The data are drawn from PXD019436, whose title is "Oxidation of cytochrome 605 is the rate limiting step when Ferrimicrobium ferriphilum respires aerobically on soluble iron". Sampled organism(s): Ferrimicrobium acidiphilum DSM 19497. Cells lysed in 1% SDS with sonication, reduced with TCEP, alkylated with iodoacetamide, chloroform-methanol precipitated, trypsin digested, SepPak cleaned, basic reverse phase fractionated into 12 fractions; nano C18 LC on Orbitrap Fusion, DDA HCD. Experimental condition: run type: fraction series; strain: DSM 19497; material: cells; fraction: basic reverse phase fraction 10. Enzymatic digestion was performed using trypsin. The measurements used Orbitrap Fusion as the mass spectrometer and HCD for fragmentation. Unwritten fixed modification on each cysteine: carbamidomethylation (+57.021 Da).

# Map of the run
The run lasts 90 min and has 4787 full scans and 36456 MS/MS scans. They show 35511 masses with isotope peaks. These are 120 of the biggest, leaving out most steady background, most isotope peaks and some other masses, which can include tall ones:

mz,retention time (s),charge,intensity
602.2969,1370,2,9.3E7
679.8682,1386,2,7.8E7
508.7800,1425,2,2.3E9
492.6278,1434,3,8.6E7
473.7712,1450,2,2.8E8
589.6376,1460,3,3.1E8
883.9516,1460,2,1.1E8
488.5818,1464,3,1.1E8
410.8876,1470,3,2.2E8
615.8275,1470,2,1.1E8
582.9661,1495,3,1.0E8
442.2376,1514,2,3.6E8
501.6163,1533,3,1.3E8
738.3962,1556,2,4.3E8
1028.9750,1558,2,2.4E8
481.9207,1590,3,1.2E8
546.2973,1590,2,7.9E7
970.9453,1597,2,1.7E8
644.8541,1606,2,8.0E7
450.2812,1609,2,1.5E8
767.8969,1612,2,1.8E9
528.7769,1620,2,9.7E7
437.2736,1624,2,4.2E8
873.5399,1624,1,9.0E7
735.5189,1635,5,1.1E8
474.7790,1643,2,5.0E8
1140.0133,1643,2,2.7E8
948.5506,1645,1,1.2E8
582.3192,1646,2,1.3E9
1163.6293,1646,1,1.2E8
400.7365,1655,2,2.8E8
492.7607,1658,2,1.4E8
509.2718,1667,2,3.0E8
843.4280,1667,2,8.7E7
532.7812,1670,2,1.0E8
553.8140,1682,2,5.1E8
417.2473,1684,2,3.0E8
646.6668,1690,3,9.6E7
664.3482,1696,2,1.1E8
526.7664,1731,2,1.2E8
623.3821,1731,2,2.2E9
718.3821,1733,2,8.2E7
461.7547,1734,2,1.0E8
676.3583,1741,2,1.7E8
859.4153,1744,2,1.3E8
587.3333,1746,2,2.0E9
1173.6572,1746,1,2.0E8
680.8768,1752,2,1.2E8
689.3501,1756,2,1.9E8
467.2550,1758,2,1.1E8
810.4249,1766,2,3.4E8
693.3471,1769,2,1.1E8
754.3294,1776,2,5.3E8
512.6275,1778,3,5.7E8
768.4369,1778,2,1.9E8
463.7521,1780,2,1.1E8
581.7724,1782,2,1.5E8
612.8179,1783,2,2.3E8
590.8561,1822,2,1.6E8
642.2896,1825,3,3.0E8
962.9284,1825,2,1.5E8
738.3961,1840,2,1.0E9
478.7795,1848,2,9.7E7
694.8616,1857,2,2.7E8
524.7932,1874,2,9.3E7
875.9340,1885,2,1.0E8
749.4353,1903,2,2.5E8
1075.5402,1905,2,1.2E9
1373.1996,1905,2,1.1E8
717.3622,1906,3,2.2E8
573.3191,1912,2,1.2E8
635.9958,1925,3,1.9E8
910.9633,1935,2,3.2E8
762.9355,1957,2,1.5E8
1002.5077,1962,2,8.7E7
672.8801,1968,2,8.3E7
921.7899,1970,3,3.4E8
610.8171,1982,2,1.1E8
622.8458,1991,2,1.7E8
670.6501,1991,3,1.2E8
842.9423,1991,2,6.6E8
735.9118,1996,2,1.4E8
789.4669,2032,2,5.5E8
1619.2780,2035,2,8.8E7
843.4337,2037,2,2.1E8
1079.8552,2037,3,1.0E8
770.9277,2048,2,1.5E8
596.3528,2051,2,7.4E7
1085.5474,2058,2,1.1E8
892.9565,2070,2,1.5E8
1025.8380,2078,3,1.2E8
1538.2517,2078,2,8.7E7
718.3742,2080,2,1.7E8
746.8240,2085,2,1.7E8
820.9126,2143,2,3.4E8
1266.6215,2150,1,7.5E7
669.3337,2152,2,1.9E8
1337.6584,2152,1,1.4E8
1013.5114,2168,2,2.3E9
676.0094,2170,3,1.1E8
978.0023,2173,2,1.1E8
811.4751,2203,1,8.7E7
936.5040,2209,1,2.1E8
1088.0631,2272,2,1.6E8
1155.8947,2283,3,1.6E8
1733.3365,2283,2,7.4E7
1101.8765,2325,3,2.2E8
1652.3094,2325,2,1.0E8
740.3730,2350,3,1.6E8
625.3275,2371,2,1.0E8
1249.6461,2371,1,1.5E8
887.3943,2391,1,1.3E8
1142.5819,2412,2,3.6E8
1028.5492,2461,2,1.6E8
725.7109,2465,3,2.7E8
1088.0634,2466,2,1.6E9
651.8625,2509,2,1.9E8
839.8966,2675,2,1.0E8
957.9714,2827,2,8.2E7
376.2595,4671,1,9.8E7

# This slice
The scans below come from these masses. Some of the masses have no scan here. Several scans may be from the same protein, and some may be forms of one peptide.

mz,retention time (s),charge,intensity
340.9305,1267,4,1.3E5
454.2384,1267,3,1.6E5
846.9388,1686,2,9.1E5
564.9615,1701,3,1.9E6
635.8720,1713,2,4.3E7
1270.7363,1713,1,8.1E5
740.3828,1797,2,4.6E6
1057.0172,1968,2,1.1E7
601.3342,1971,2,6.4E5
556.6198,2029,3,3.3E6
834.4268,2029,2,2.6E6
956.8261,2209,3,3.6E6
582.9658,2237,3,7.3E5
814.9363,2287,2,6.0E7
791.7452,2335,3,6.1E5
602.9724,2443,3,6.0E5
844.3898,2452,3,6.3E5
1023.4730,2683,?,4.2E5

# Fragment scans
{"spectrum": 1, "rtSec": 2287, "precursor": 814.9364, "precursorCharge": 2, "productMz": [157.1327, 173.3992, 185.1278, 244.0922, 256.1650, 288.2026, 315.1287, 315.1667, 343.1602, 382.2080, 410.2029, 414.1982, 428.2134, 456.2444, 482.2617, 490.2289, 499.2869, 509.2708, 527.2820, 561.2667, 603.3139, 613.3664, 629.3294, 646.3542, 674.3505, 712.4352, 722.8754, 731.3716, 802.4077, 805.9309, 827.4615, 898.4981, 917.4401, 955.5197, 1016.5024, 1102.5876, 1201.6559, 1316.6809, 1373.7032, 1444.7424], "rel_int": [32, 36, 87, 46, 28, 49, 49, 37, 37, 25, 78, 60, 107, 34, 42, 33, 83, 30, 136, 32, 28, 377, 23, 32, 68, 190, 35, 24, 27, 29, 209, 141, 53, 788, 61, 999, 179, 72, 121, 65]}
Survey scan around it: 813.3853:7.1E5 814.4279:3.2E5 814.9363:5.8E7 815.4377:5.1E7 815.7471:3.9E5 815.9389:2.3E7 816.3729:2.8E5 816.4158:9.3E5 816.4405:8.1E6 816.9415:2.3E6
Marked peaks: 157.13 -> a(2), 185.13 -> b(2), 244.09 -> AGD internal, 256.17 -> b(3), 288.20 -> y(2), 315.13 -> AAGD internal, 343.16 -> AGDV internal, 410.20 -> b(5)-H2O, 428.21 -> b(5), 499.29 -> y(4)-NH3, 509.27 -> b(6)-H2O, 527.28 -> b(6), 613.37 -> y(5), 646.35 -> a(7), 674.35 -> b(7), 712.44 -> y(6), 722.88 -> y(14)++, 731.37 -> b(8), 802.41 -> b(9), 805.93 -> precursor-H2O++, 827.46 -> y(7), 898.50 -> y(8), 917.44 -> b(10), 955.52 -> y(9), 1016.50 -> b(11), 1102.59 -> y(10), 1201.66 -> y(11), 1316.68 -> y(12), 1373.70 -> y(13), 1444.74 -> y(14)
Proposed peptide: LAAGDVFGADVPVELR
Match probability: 0.99
From: Malate dehydrogenase (mdh, A0A0D8FV66)

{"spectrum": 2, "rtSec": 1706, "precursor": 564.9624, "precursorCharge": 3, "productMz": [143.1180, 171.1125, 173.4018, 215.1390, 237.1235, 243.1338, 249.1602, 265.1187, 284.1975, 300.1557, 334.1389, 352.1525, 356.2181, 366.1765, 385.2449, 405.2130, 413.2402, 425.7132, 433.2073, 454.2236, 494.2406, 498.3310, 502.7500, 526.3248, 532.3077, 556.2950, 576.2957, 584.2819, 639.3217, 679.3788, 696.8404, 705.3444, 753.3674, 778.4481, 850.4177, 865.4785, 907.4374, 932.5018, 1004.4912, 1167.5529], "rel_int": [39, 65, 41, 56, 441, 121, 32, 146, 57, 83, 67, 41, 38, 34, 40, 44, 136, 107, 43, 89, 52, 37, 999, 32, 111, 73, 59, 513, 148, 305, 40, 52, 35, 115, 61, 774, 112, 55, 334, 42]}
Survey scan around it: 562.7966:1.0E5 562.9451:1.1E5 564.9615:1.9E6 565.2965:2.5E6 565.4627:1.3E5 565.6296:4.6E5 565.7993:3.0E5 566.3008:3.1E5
Marked peaks: 143.12 -> a(2), 171.11 -> b(2), 215.14 -> IE-CO internal, 243.13 -> IE internal, 284.20 -> b(3), 300.16 -> GIE internal, 356.22 -> IEI internal, 366.18 -> PGPN internal, 385.24 -> a(4), 405.21 -> y(3), 413.24 -> b(4), 425.71 -> y(7)++, 454.22 -> y(8)++, 494.24 -> y(9)-NH3++, 498.33 -> a(5), 502.75 -> y(9)++, 526.32 -> b(5), 584.28 -> y(10)++, 639.32 -> y(5), 705.34 -> y(12)++, 753.37 -> y(6), 850.42 -> y(7), 907.44 -> y(8), 1004.49 -> y(9), 1167.55 -> y(10)
Proposed peptide: LGIEIYPGPNPHTER
Match probability: 0.99
From: Ribosomal silencing factor RsfS (rsfS, A0A0D8FYF7)

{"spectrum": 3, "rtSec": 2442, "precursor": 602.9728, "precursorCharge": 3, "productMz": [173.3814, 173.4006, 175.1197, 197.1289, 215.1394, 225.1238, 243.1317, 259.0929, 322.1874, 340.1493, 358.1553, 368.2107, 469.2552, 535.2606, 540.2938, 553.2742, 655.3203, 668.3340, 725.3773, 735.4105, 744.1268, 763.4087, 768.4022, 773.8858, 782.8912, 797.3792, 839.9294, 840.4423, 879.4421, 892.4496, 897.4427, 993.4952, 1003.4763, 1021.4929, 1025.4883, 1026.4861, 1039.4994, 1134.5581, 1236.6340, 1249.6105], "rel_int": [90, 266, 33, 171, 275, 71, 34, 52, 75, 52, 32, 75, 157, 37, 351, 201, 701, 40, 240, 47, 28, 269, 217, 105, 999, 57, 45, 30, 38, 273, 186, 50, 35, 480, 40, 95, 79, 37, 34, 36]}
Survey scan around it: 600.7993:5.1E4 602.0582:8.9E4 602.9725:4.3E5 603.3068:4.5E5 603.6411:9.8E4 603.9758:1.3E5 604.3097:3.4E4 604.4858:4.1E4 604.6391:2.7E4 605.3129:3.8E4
Marked peaks: 175.12 -> y(1), 215.14 -> a(2), 225.12 -> b(2)-H2O, 243.13 -> b(2), 259.09 -> EE internal, 322.19 -> y(2), 340.15 -> b(3)-H2O, 358.16 -> b(3), 469.26 -> y(3), 540.29 -> y(4), 553.27 -> b(5)-H2O, 655.32 -> y(5), 668.33 -> b(6), 725.38 -> y(12)++, 763.41 -> b(7)-H2O, 768.40 -> y(6), 773.89 -> y(13)-H2O++, 782.89 -> y(13)++, 879.44 -> y(7)-H2O, 892.45 -> b(8)-H2O, 897.44 -> y(7), 1021.49 -> b(9)-H2O, 1026.49 -> y(8), 1039.50 -> b(9), 1236.63 -> y(10), 1249.61 -> b(11)-H2O
Proposed peptide: EIDGRPIEELDAFFR
Match probability: 0.99
From: Short chain dehydrogenase (FEAC_14700, A0A0D8FX30)

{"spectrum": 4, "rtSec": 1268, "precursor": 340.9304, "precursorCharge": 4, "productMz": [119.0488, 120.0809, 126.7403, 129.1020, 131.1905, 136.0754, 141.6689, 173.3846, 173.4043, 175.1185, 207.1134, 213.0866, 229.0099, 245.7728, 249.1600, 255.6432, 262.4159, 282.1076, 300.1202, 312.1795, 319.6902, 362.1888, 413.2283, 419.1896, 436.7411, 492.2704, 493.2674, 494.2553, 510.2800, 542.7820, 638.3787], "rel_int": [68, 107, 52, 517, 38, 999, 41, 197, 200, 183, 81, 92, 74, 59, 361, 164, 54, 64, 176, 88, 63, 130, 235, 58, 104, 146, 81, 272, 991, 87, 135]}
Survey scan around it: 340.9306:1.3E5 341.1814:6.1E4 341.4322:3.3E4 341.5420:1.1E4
Marked peaks: 120.08 -> imm(F), 136.08 -> imm(Y), 175.12 -> y(1), 207.11 -> y(3)++, 213.09 -> PD internal, 249.16 -> a(2), 255.64 -> y(4)++, 282.11 -> PDS-H2O internal, 300.12 -> PDS internal, 312.18 -> y(2), 319.69 -> y(5)++, 362.19 -> y(9)+++, 413.23 -> y(3), 436.74 -> y(7)++, 492.27 -> y(4)-H2O, 494.26 -> y(8)++, 510.28 -> y(4), 542.78 -> y(9)++, 638.38 -> y(5)
Proposed peptide: YLPDSFKPTHR
Match probability: 0.99
From: L,D-transpeptidase catalytic domain (FEAC_15050, A0A0D8FTX7)

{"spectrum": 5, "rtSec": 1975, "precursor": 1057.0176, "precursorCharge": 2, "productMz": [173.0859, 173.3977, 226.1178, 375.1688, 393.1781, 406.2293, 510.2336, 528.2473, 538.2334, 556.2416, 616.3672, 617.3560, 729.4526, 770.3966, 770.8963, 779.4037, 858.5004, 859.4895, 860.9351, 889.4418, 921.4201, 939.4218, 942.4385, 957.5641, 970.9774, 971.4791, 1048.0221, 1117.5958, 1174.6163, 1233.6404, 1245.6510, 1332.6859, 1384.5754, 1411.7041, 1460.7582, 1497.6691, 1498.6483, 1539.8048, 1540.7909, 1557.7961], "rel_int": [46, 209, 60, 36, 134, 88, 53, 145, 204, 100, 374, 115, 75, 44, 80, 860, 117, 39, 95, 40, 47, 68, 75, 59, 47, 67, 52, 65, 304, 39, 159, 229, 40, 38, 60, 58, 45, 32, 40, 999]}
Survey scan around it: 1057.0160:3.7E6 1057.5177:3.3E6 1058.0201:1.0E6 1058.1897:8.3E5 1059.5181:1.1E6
Marked peaks: 226.12 -> PQ internal, 375.17 -> b(4)-H2O, 393.18 -> b(4), 406.23 -> y(4), 528.25 -> a(5), 538.23 -> b(5)-H2O, 556.24 -> b(5), 616.37 -> y(6), 729.45 -> y(7), 770.40 -> y(15)-H2O++, 770.90 -> y(15)-NH3++, 779.40 -> y(15)++, 858.50 -> y(8), 860.94 -> y(16)++, 889.44 -> y(17)++, 921.42 -> b(9)-H2O, 939.42 -> b(9), 957.56 -> y(9), 970.98 -> y(18)++, 971.48 -> y(18)++ isotope, 1048.02 -> precursor-H2O++, 1117.60 -> y(10), 1174.62 -> y(11), 1245.65 -> y(12), 1332.69 -> y(13), 1384.58 -> b(13), 1497.67 -> b(14), 1557.80 -> y(15)
Proposed peptide: ATYGYPQSAGCVELPISTAK
Match probability: 0.99
From: L,D-transpeptidase catalytic domain (FEAC_15050, A0A0D8FTX7)

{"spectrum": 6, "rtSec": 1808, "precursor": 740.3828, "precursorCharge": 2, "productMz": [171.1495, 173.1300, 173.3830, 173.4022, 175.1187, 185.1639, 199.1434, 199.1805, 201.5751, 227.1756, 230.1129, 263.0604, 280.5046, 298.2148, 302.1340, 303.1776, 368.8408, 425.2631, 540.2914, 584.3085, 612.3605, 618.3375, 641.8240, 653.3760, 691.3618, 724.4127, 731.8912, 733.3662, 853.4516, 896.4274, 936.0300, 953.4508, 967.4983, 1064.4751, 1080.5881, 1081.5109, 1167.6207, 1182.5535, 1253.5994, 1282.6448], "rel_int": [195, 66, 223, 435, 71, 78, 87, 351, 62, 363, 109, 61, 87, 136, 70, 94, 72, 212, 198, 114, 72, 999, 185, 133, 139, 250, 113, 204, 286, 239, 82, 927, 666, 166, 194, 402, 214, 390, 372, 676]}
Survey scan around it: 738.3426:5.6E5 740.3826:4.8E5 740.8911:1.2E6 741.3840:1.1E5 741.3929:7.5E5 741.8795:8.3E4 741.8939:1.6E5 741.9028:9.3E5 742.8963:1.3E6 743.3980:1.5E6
Marked peaks: 175.12 -> y(1), 199.18 -> a(2), 227.18 -> b(2), 230.11 -> TQ internal, 298.21 -> b(3), 303.18 -> y(3), 618.34 -> y(6), 733.37 -> y(7), 896.43 -> y(8), 953.45 -> y(9), 1064.48 -> y(10)-NH3, 1081.51 -> y(10), 1182.55 -> y(11), 1253.60 -> y(12)
Proposed peptide: ILATQGYDPAFGAR
Match probability: 0.99
From: Chaperone protein ClpB (clpB, A0A0D8FVV8)

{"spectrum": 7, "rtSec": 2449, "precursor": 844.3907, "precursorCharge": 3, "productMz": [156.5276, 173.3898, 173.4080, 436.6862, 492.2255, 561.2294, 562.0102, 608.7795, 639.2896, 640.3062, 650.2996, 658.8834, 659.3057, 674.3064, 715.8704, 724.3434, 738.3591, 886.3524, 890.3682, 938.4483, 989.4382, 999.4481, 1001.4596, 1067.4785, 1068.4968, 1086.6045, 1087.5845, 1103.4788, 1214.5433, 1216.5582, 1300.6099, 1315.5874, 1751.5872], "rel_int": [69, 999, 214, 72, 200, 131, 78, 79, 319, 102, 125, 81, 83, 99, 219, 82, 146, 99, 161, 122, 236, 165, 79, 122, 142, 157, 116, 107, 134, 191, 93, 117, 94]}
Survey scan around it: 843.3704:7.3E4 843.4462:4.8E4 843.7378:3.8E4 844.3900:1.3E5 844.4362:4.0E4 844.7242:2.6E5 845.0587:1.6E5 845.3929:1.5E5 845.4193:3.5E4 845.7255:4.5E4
Marked peaks: 436.69 -> b(8)-H2O++, 492.23 -> y(4), 608.78 -> b(11)++, 639.29 -> y(5), 650.30 -> b(12)-H2O++, 659.31 -> b(12)++, 724.34 -> b(13)-NH3++, 738.36 -> y(6), 890.37 -> b(8), 938.45 -> y(8), 989.44 -> b(9), 1067.48 -> y(9), 1103.48 -> b(10), 1214.54 -> y(10), 1216.56 -> b(11), 1315.59 -> y(11)
Proposed peptide: RGEDMETAVNLTFEEAVFGCQK
Match probability: 0.90
From: Chaperone protein DnaJ (dnaJ2, A0A0D8FSR9)

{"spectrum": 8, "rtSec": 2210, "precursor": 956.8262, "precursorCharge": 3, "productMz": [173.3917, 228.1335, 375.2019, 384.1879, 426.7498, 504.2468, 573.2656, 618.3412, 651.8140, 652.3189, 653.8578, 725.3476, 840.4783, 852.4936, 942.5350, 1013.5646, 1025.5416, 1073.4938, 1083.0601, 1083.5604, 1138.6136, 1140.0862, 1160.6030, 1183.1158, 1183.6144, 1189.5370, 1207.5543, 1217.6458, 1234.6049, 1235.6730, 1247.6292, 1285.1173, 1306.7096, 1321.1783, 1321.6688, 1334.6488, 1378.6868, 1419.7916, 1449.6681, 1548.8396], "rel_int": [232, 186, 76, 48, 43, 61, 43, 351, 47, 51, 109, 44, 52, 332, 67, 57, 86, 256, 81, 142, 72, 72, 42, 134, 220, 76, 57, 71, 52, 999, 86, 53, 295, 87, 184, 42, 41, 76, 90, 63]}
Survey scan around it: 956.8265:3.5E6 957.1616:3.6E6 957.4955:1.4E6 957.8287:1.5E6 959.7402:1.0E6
Marked peaks: 228.13 -> b(2), 375.20 -> b(3), 384.19 -> PGTQ internal, 426.75 -> y(8)++, 504.25 -> b(4), 573.27 -> b(5)-H2O, 618.34 -> y(12)++, 653.86 -> y(13)++, 852.49 -> y(8), 1025.54 -> y(20)++, 1083.06 -> y(21)++, 1083.56 -> y(21)++ isotope, 1138.61 -> y(11), 1183.12 -> y(23)++, 1183.61 -> y(23)++ isotope, 1189.54 -> b(11)-H2O, 1207.55 -> b(11), 1235.67 -> y(12), 1247.63 -> y(24)++, 1306.71 -> y(13), 1321.18 -> y(25)++, 1321.67 -> y(25)++ isotope, 1419.79 -> y(14), 1449.67 -> b(13), 1548.84 -> y(15)
Proposed peptide: INFESLDGTETIEIAPGTQPGSTLHIK
Match probability: 0.90
From: Chaperone protein DnaJ (dnaJ2, A0A0D8FSR9)

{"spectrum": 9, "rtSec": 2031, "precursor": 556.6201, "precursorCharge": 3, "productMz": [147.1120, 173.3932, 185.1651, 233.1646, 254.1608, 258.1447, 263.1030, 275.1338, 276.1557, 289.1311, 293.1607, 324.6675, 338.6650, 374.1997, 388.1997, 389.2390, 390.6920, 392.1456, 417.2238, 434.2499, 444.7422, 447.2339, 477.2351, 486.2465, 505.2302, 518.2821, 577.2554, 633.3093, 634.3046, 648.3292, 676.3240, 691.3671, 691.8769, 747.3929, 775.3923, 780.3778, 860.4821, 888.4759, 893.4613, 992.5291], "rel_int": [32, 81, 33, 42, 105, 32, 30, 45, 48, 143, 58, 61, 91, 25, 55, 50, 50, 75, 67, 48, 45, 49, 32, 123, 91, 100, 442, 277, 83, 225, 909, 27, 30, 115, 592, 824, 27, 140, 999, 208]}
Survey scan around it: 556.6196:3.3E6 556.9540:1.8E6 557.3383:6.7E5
Marked peaks: 147.11 -> y(1), 254.16 -> b(2), 258.14 -> y(2)-H2O, 263.10 -> FD internal, 276.16 -> y(2), 289.13 -> b(4)++, 338.67 -> b(5)++, 388.20 -> b(6)++, 389.24 -> y(3), 390.69 -> y(6)++, 392.15 -> FDE internal, 417.22 -> b(3), 444.74 -> b(7)++, 447.23 -> y(7)++, 505.23 -> LFDE internal, 518.28 -> y(4), 577.26 -> b(4), 633.31 -> y(5), 648.33 -> a(5), 676.32 -> b(5), 747.39 -> a(6), 775.39 -> b(6), 780.38 -> y(6), 860.48 -> a(7), 888.48 -> b(7), 893.46 -> y(7), 992.53 -> y(8)
Proposed peptide: RPYCVVLFDEIEK
Match probability: 0.99
From: Chaperone protein ClpB (clpB, A0A0D8FVV8)

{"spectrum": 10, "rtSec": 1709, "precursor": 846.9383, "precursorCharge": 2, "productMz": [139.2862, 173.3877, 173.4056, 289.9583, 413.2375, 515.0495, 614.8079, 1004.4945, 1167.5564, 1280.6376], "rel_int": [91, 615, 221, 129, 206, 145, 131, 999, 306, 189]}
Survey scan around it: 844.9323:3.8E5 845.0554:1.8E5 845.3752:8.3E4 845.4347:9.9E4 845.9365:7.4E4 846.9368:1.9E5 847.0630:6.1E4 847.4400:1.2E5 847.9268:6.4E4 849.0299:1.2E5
The same neutral mass as scan 2, in a different charge state and at about the same time. Shared peaks include scan 2's b(4), y(9) and y(10).
Marked peaks: 413.24 -> b(4), 1004.49 -> y(9), 1167.56 -> y(10), 1280.64 -> y(11)
Proposed peptide: LGIEIYPGPNPHTER
Match probability: 0.60
From: Ribosomal silencing factor RsfS (rsfS, A0A0D8FYF7), if the peptide is right

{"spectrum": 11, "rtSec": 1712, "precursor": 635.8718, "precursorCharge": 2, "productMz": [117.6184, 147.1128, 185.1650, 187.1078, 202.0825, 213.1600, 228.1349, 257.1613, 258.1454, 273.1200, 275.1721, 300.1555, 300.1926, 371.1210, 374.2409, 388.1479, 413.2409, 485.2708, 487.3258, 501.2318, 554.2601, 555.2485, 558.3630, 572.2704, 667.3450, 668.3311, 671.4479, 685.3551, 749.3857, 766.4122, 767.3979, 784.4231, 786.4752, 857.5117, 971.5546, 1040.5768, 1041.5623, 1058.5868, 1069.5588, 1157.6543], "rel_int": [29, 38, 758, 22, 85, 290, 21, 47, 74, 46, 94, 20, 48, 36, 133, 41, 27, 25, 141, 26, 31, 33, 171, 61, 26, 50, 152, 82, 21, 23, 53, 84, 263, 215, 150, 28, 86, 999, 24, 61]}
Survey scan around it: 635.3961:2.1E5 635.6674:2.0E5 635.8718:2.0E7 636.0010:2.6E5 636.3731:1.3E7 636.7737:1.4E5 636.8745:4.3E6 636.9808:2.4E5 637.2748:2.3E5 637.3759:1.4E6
Marked peaks: 147.11 -> y(1), 185.17 -> a(2), 187.11 -> VS internal, 202.08 -> SN internal, 213.16 -> b(2), 228.13 -> VQ internal, 257.16 -> y(2)-H2O, 258.15 -> y(2)-NH3, 273.12 -> SNA internal, 275.17 -> y(2), 300.16 -> ADL internal, 300.19 -> b(3), 374.24 -> y(3), 388.15 -> SNAD internal, 413.24 -> DLAL internal, 485.27 -> b(5), 487.33 -> y(4), 558.36 -> y(5), 671.45 -> y(6), 766.41 -> b(8)-H2O, 767.40 -> b(8)-NH3, 784.42 -> b(8), 786.48 -> y(7), 857.51 -> y(8), 971.55 -> y(9), 1040.58 -> y(10)-H2O, 1041.56 -> y(10)-NH3, 1058.59 -> y(10), 1157.65 -> y(11)
Proposed peptide: LVSNADLALVQK
Match probability: 0.99
From: L,D-transpeptidase catalytic domain (FEAC_15050, A0A0D8FTX7)

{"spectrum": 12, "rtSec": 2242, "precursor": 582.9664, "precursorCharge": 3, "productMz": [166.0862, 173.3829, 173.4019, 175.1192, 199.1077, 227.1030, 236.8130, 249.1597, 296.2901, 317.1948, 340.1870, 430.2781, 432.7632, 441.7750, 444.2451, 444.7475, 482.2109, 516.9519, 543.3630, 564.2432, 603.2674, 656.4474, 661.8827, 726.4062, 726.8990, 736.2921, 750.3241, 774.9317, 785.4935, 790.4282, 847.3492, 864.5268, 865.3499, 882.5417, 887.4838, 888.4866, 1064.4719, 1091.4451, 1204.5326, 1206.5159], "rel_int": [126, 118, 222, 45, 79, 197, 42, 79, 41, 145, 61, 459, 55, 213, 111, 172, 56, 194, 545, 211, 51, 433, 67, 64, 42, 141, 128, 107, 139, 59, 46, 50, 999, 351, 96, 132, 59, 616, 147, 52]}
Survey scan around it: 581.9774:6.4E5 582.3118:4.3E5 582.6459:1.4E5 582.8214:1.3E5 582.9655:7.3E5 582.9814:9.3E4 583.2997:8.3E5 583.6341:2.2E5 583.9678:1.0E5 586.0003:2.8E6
Marked peaks: 175.12 -> y(1), 199.11 -> PE-CO internal, 227.10 -> PE internal, 317.19 -> y(3), 340.19 -> PEI internal, 430.28 -> y(4), 441.78 -> y(8)++, 543.36 -> y(5), 564.24 -> b(4), 656.45 -> y(6), 750.32 -> b(5), 785.49 -> y(7), 864.53 -> y(8)-H2O, 865.35 -> b(6), 882.54 -> y(8), 1091.45 -> b(8), 1204.53 -> b(9)
Proposed peptide: RYEDWDPEILLAAR
Match probability: 0.99
From: Short chain dehydrogenase (FEAC_14700, A0A0D8FX30)

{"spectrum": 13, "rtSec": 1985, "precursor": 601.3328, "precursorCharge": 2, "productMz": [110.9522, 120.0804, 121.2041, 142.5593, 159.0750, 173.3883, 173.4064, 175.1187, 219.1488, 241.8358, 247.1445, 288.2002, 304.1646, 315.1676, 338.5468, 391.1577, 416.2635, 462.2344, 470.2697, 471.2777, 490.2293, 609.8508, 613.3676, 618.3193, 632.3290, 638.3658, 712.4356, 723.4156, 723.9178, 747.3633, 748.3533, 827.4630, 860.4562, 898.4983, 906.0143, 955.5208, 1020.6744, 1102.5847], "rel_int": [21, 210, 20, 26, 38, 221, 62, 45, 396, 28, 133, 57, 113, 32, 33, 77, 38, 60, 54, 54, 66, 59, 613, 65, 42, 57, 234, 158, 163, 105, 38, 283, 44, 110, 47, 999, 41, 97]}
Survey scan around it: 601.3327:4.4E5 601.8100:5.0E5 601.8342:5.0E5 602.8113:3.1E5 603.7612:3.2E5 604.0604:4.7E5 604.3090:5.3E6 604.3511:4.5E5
Compared with scan 1, this peptide measures about 427.21 Da lighter. Recurring here: that scan's y(2), y(5), y(6), y(7), y(8), y(9) and y(10). Shifted by that mass: that scan's b(7) to 247.14 (b(2) here), b(8) to 304.16 (b(3) here), b(10) to 490.23 (b(5) here).
Marked peaks: 120.08 -> imm(F), 175.12 -> y(1), 219.15 -> a(2), 247.14 -> b(2), 288.20 -> y(2), 304.16 -> b(3), 391.16 -> FGAD internal, 462.23 -> a(5), 490.23 -> b(5), 613.37 -> y(5), 712.44 -> y(6), 827.46 -> y(7), 898.50 -> y(8), 955.52 -> y(9), 1102.58 -> y(10)
Proposed peptide: VFGADVPVELR
Match probability: 0.99
From: Malate dehydrogenase (mdh, A0A0D8FV66)

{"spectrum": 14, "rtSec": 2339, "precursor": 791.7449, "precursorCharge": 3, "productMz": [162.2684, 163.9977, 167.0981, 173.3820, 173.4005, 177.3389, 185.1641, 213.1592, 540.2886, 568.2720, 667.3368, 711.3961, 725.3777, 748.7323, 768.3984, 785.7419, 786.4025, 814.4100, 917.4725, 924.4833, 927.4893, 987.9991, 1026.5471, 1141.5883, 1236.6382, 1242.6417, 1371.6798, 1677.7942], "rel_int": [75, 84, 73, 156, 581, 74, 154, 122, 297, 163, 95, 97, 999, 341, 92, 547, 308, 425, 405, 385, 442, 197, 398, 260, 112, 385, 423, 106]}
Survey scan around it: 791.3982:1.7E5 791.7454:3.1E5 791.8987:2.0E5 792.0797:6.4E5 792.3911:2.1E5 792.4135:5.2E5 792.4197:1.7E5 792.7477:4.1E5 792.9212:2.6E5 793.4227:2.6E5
Against scan 3, this peptide measures about 566.32 Da heavier. Recurring here: scan 3's y(4), y(6), y(10) and y(12)++. Shifted by that mass: scan 3's b(3) to 924.48 (b(8) here).
Marked peaks: 540.29 -> y(4), 725.38 -> y(12)++, 748.73 -> y(19)+++, 768.40 -> y(6), 785.74 -> precursor-H2O+++, 917.47 -> b(16)++, 924.48 -> b(8), 988.00 -> y(17)++, 1236.64 -> y(10)
Proposed peptide: ELRPAEIDGRPIEELDAFFR
Match probability: 0.90
From: Short chain dehydrogenase (FEAC_14700, A0A0D8FX30)
Looks chimeric with: LVETDVIFVTEYR, charge 2, m/z 792.42; its peaks: 213.16 -> b(2), 568.27 -> y(4), 667.34 -> y(5), 814.41 -> y(6), 927.49 -> y(7), 1141.59 -> y(9), 1242.64 -> y(10), 1371.68 -> y(11)

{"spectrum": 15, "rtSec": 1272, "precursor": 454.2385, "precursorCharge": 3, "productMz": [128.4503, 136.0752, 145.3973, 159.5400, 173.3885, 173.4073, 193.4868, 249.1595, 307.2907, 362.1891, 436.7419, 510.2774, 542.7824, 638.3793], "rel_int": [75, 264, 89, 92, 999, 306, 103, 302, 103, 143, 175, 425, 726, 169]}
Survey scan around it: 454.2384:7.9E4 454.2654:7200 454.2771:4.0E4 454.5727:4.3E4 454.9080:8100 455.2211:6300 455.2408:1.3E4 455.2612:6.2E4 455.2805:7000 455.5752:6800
The same neutral mass as scan 4, in a different charge state and at about the same time. Recurring here: that scan's y(4), y(5), y(7)++, y(9)++ and y(9)+++.
Marked peaks: 136.08 -> imm(Y), 249.16 -> a(2), 362.19 -> y(9)+++, 436.74 -> y(7)++, 510.28 -> y(4), 542.78 -> y(9)++, 638.38 -> y(5)
Proposed peptide: YLPDSFKPTHR
Match probability: 0.90
From: L,D-transpeptidase catalytic domain (FEAC_15050, A0A0D8FTX7)

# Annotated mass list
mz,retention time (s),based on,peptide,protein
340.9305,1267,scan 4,YLPDSFKPTHR,"L,D-transpeptidase catalytic domain (A0A0D8FTX7)"
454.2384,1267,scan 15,YLPDSFKPTHR,"L,D-transpeptidase catalytic domain (A0A0D8FTX7)"
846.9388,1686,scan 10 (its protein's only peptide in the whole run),LGIEIYPGPNPHTER (uncertain),"rsfS, if the peptide is right (rests on one peptide)"
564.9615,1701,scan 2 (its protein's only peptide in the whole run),LGIEIYPGPNPHTER,rsfS (rests on one peptide)
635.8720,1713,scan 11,LVSNADLALVQK,"L,D-transpeptidase catalytic domain (A0A0D8FTX7)"
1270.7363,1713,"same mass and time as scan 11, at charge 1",LVSNADLALVQK,"L,D-transpeptidase catalytic domain (A0A0D8FTX7)"
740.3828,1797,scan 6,ILATQGYDPAFGAR,clpB
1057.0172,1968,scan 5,ATYGYPQSAGCVELPISTAK,"L,D-transpeptidase catalytic domain (A0A0D8FTX7)"
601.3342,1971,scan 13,VFGADVPVELR,mdh
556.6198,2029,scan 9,RPYCVVLFDEIEK,clpB
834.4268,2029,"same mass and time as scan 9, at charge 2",RPYCVVLFDEIEK,clpB
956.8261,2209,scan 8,INFESLDGTETIEIAPGTQPGSTLHIK,dnaJ2
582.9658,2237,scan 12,RYEDWDPEILLAAR,Short chain dehydrogenase (A0A0D8FX30)
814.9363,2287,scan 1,LAAGDVFGADVPVELR,mdh
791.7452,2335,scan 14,ELRPAEIDGRPIEELDAFFR,Short chain dehydrogenase (A0A0D8FX30)
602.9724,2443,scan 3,EIDGRPIEELDAFFR,Short chain dehydrogenase (A0A0D8FX30)
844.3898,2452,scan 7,RGEDMETAVNLTFEEAVFGCQK,dnaJ2
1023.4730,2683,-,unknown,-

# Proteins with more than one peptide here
- Scans 1 and 13: 2 peptides of Malate dehydrogenase (mdh, A0A0D8FV66). These scans cover residues 24-39 of its 327 residues.
- Scans 3, 12 and 14: 3 peptides of Short chain dehydrogenase (FEAC_14700, A0A0D8FX30). These scans cover residues 150-169 and 171-184 of its 287 residues.
- Scans 4, 5, 11 and 15: 3 peptides of L,D-transpeptidase catalytic domain (FEAC_15050, A0A0D8FTX7). These scans cover residues 160-182 and 335-354 of its 369 residues.
- Scans 6 and 9: 2 peptides of Chaperone protein ClpB (clpB, A0A0D8FVV8). These scans cover residues 660-672 and 772-785 of its 826 residues.
- Scans 7 and 8: 2 peptides of Chaperone protein DnaJ (dnaJ2, A0A0D8FSR9). These scans cover residues 111-132 and 282-308 of its 374 residues.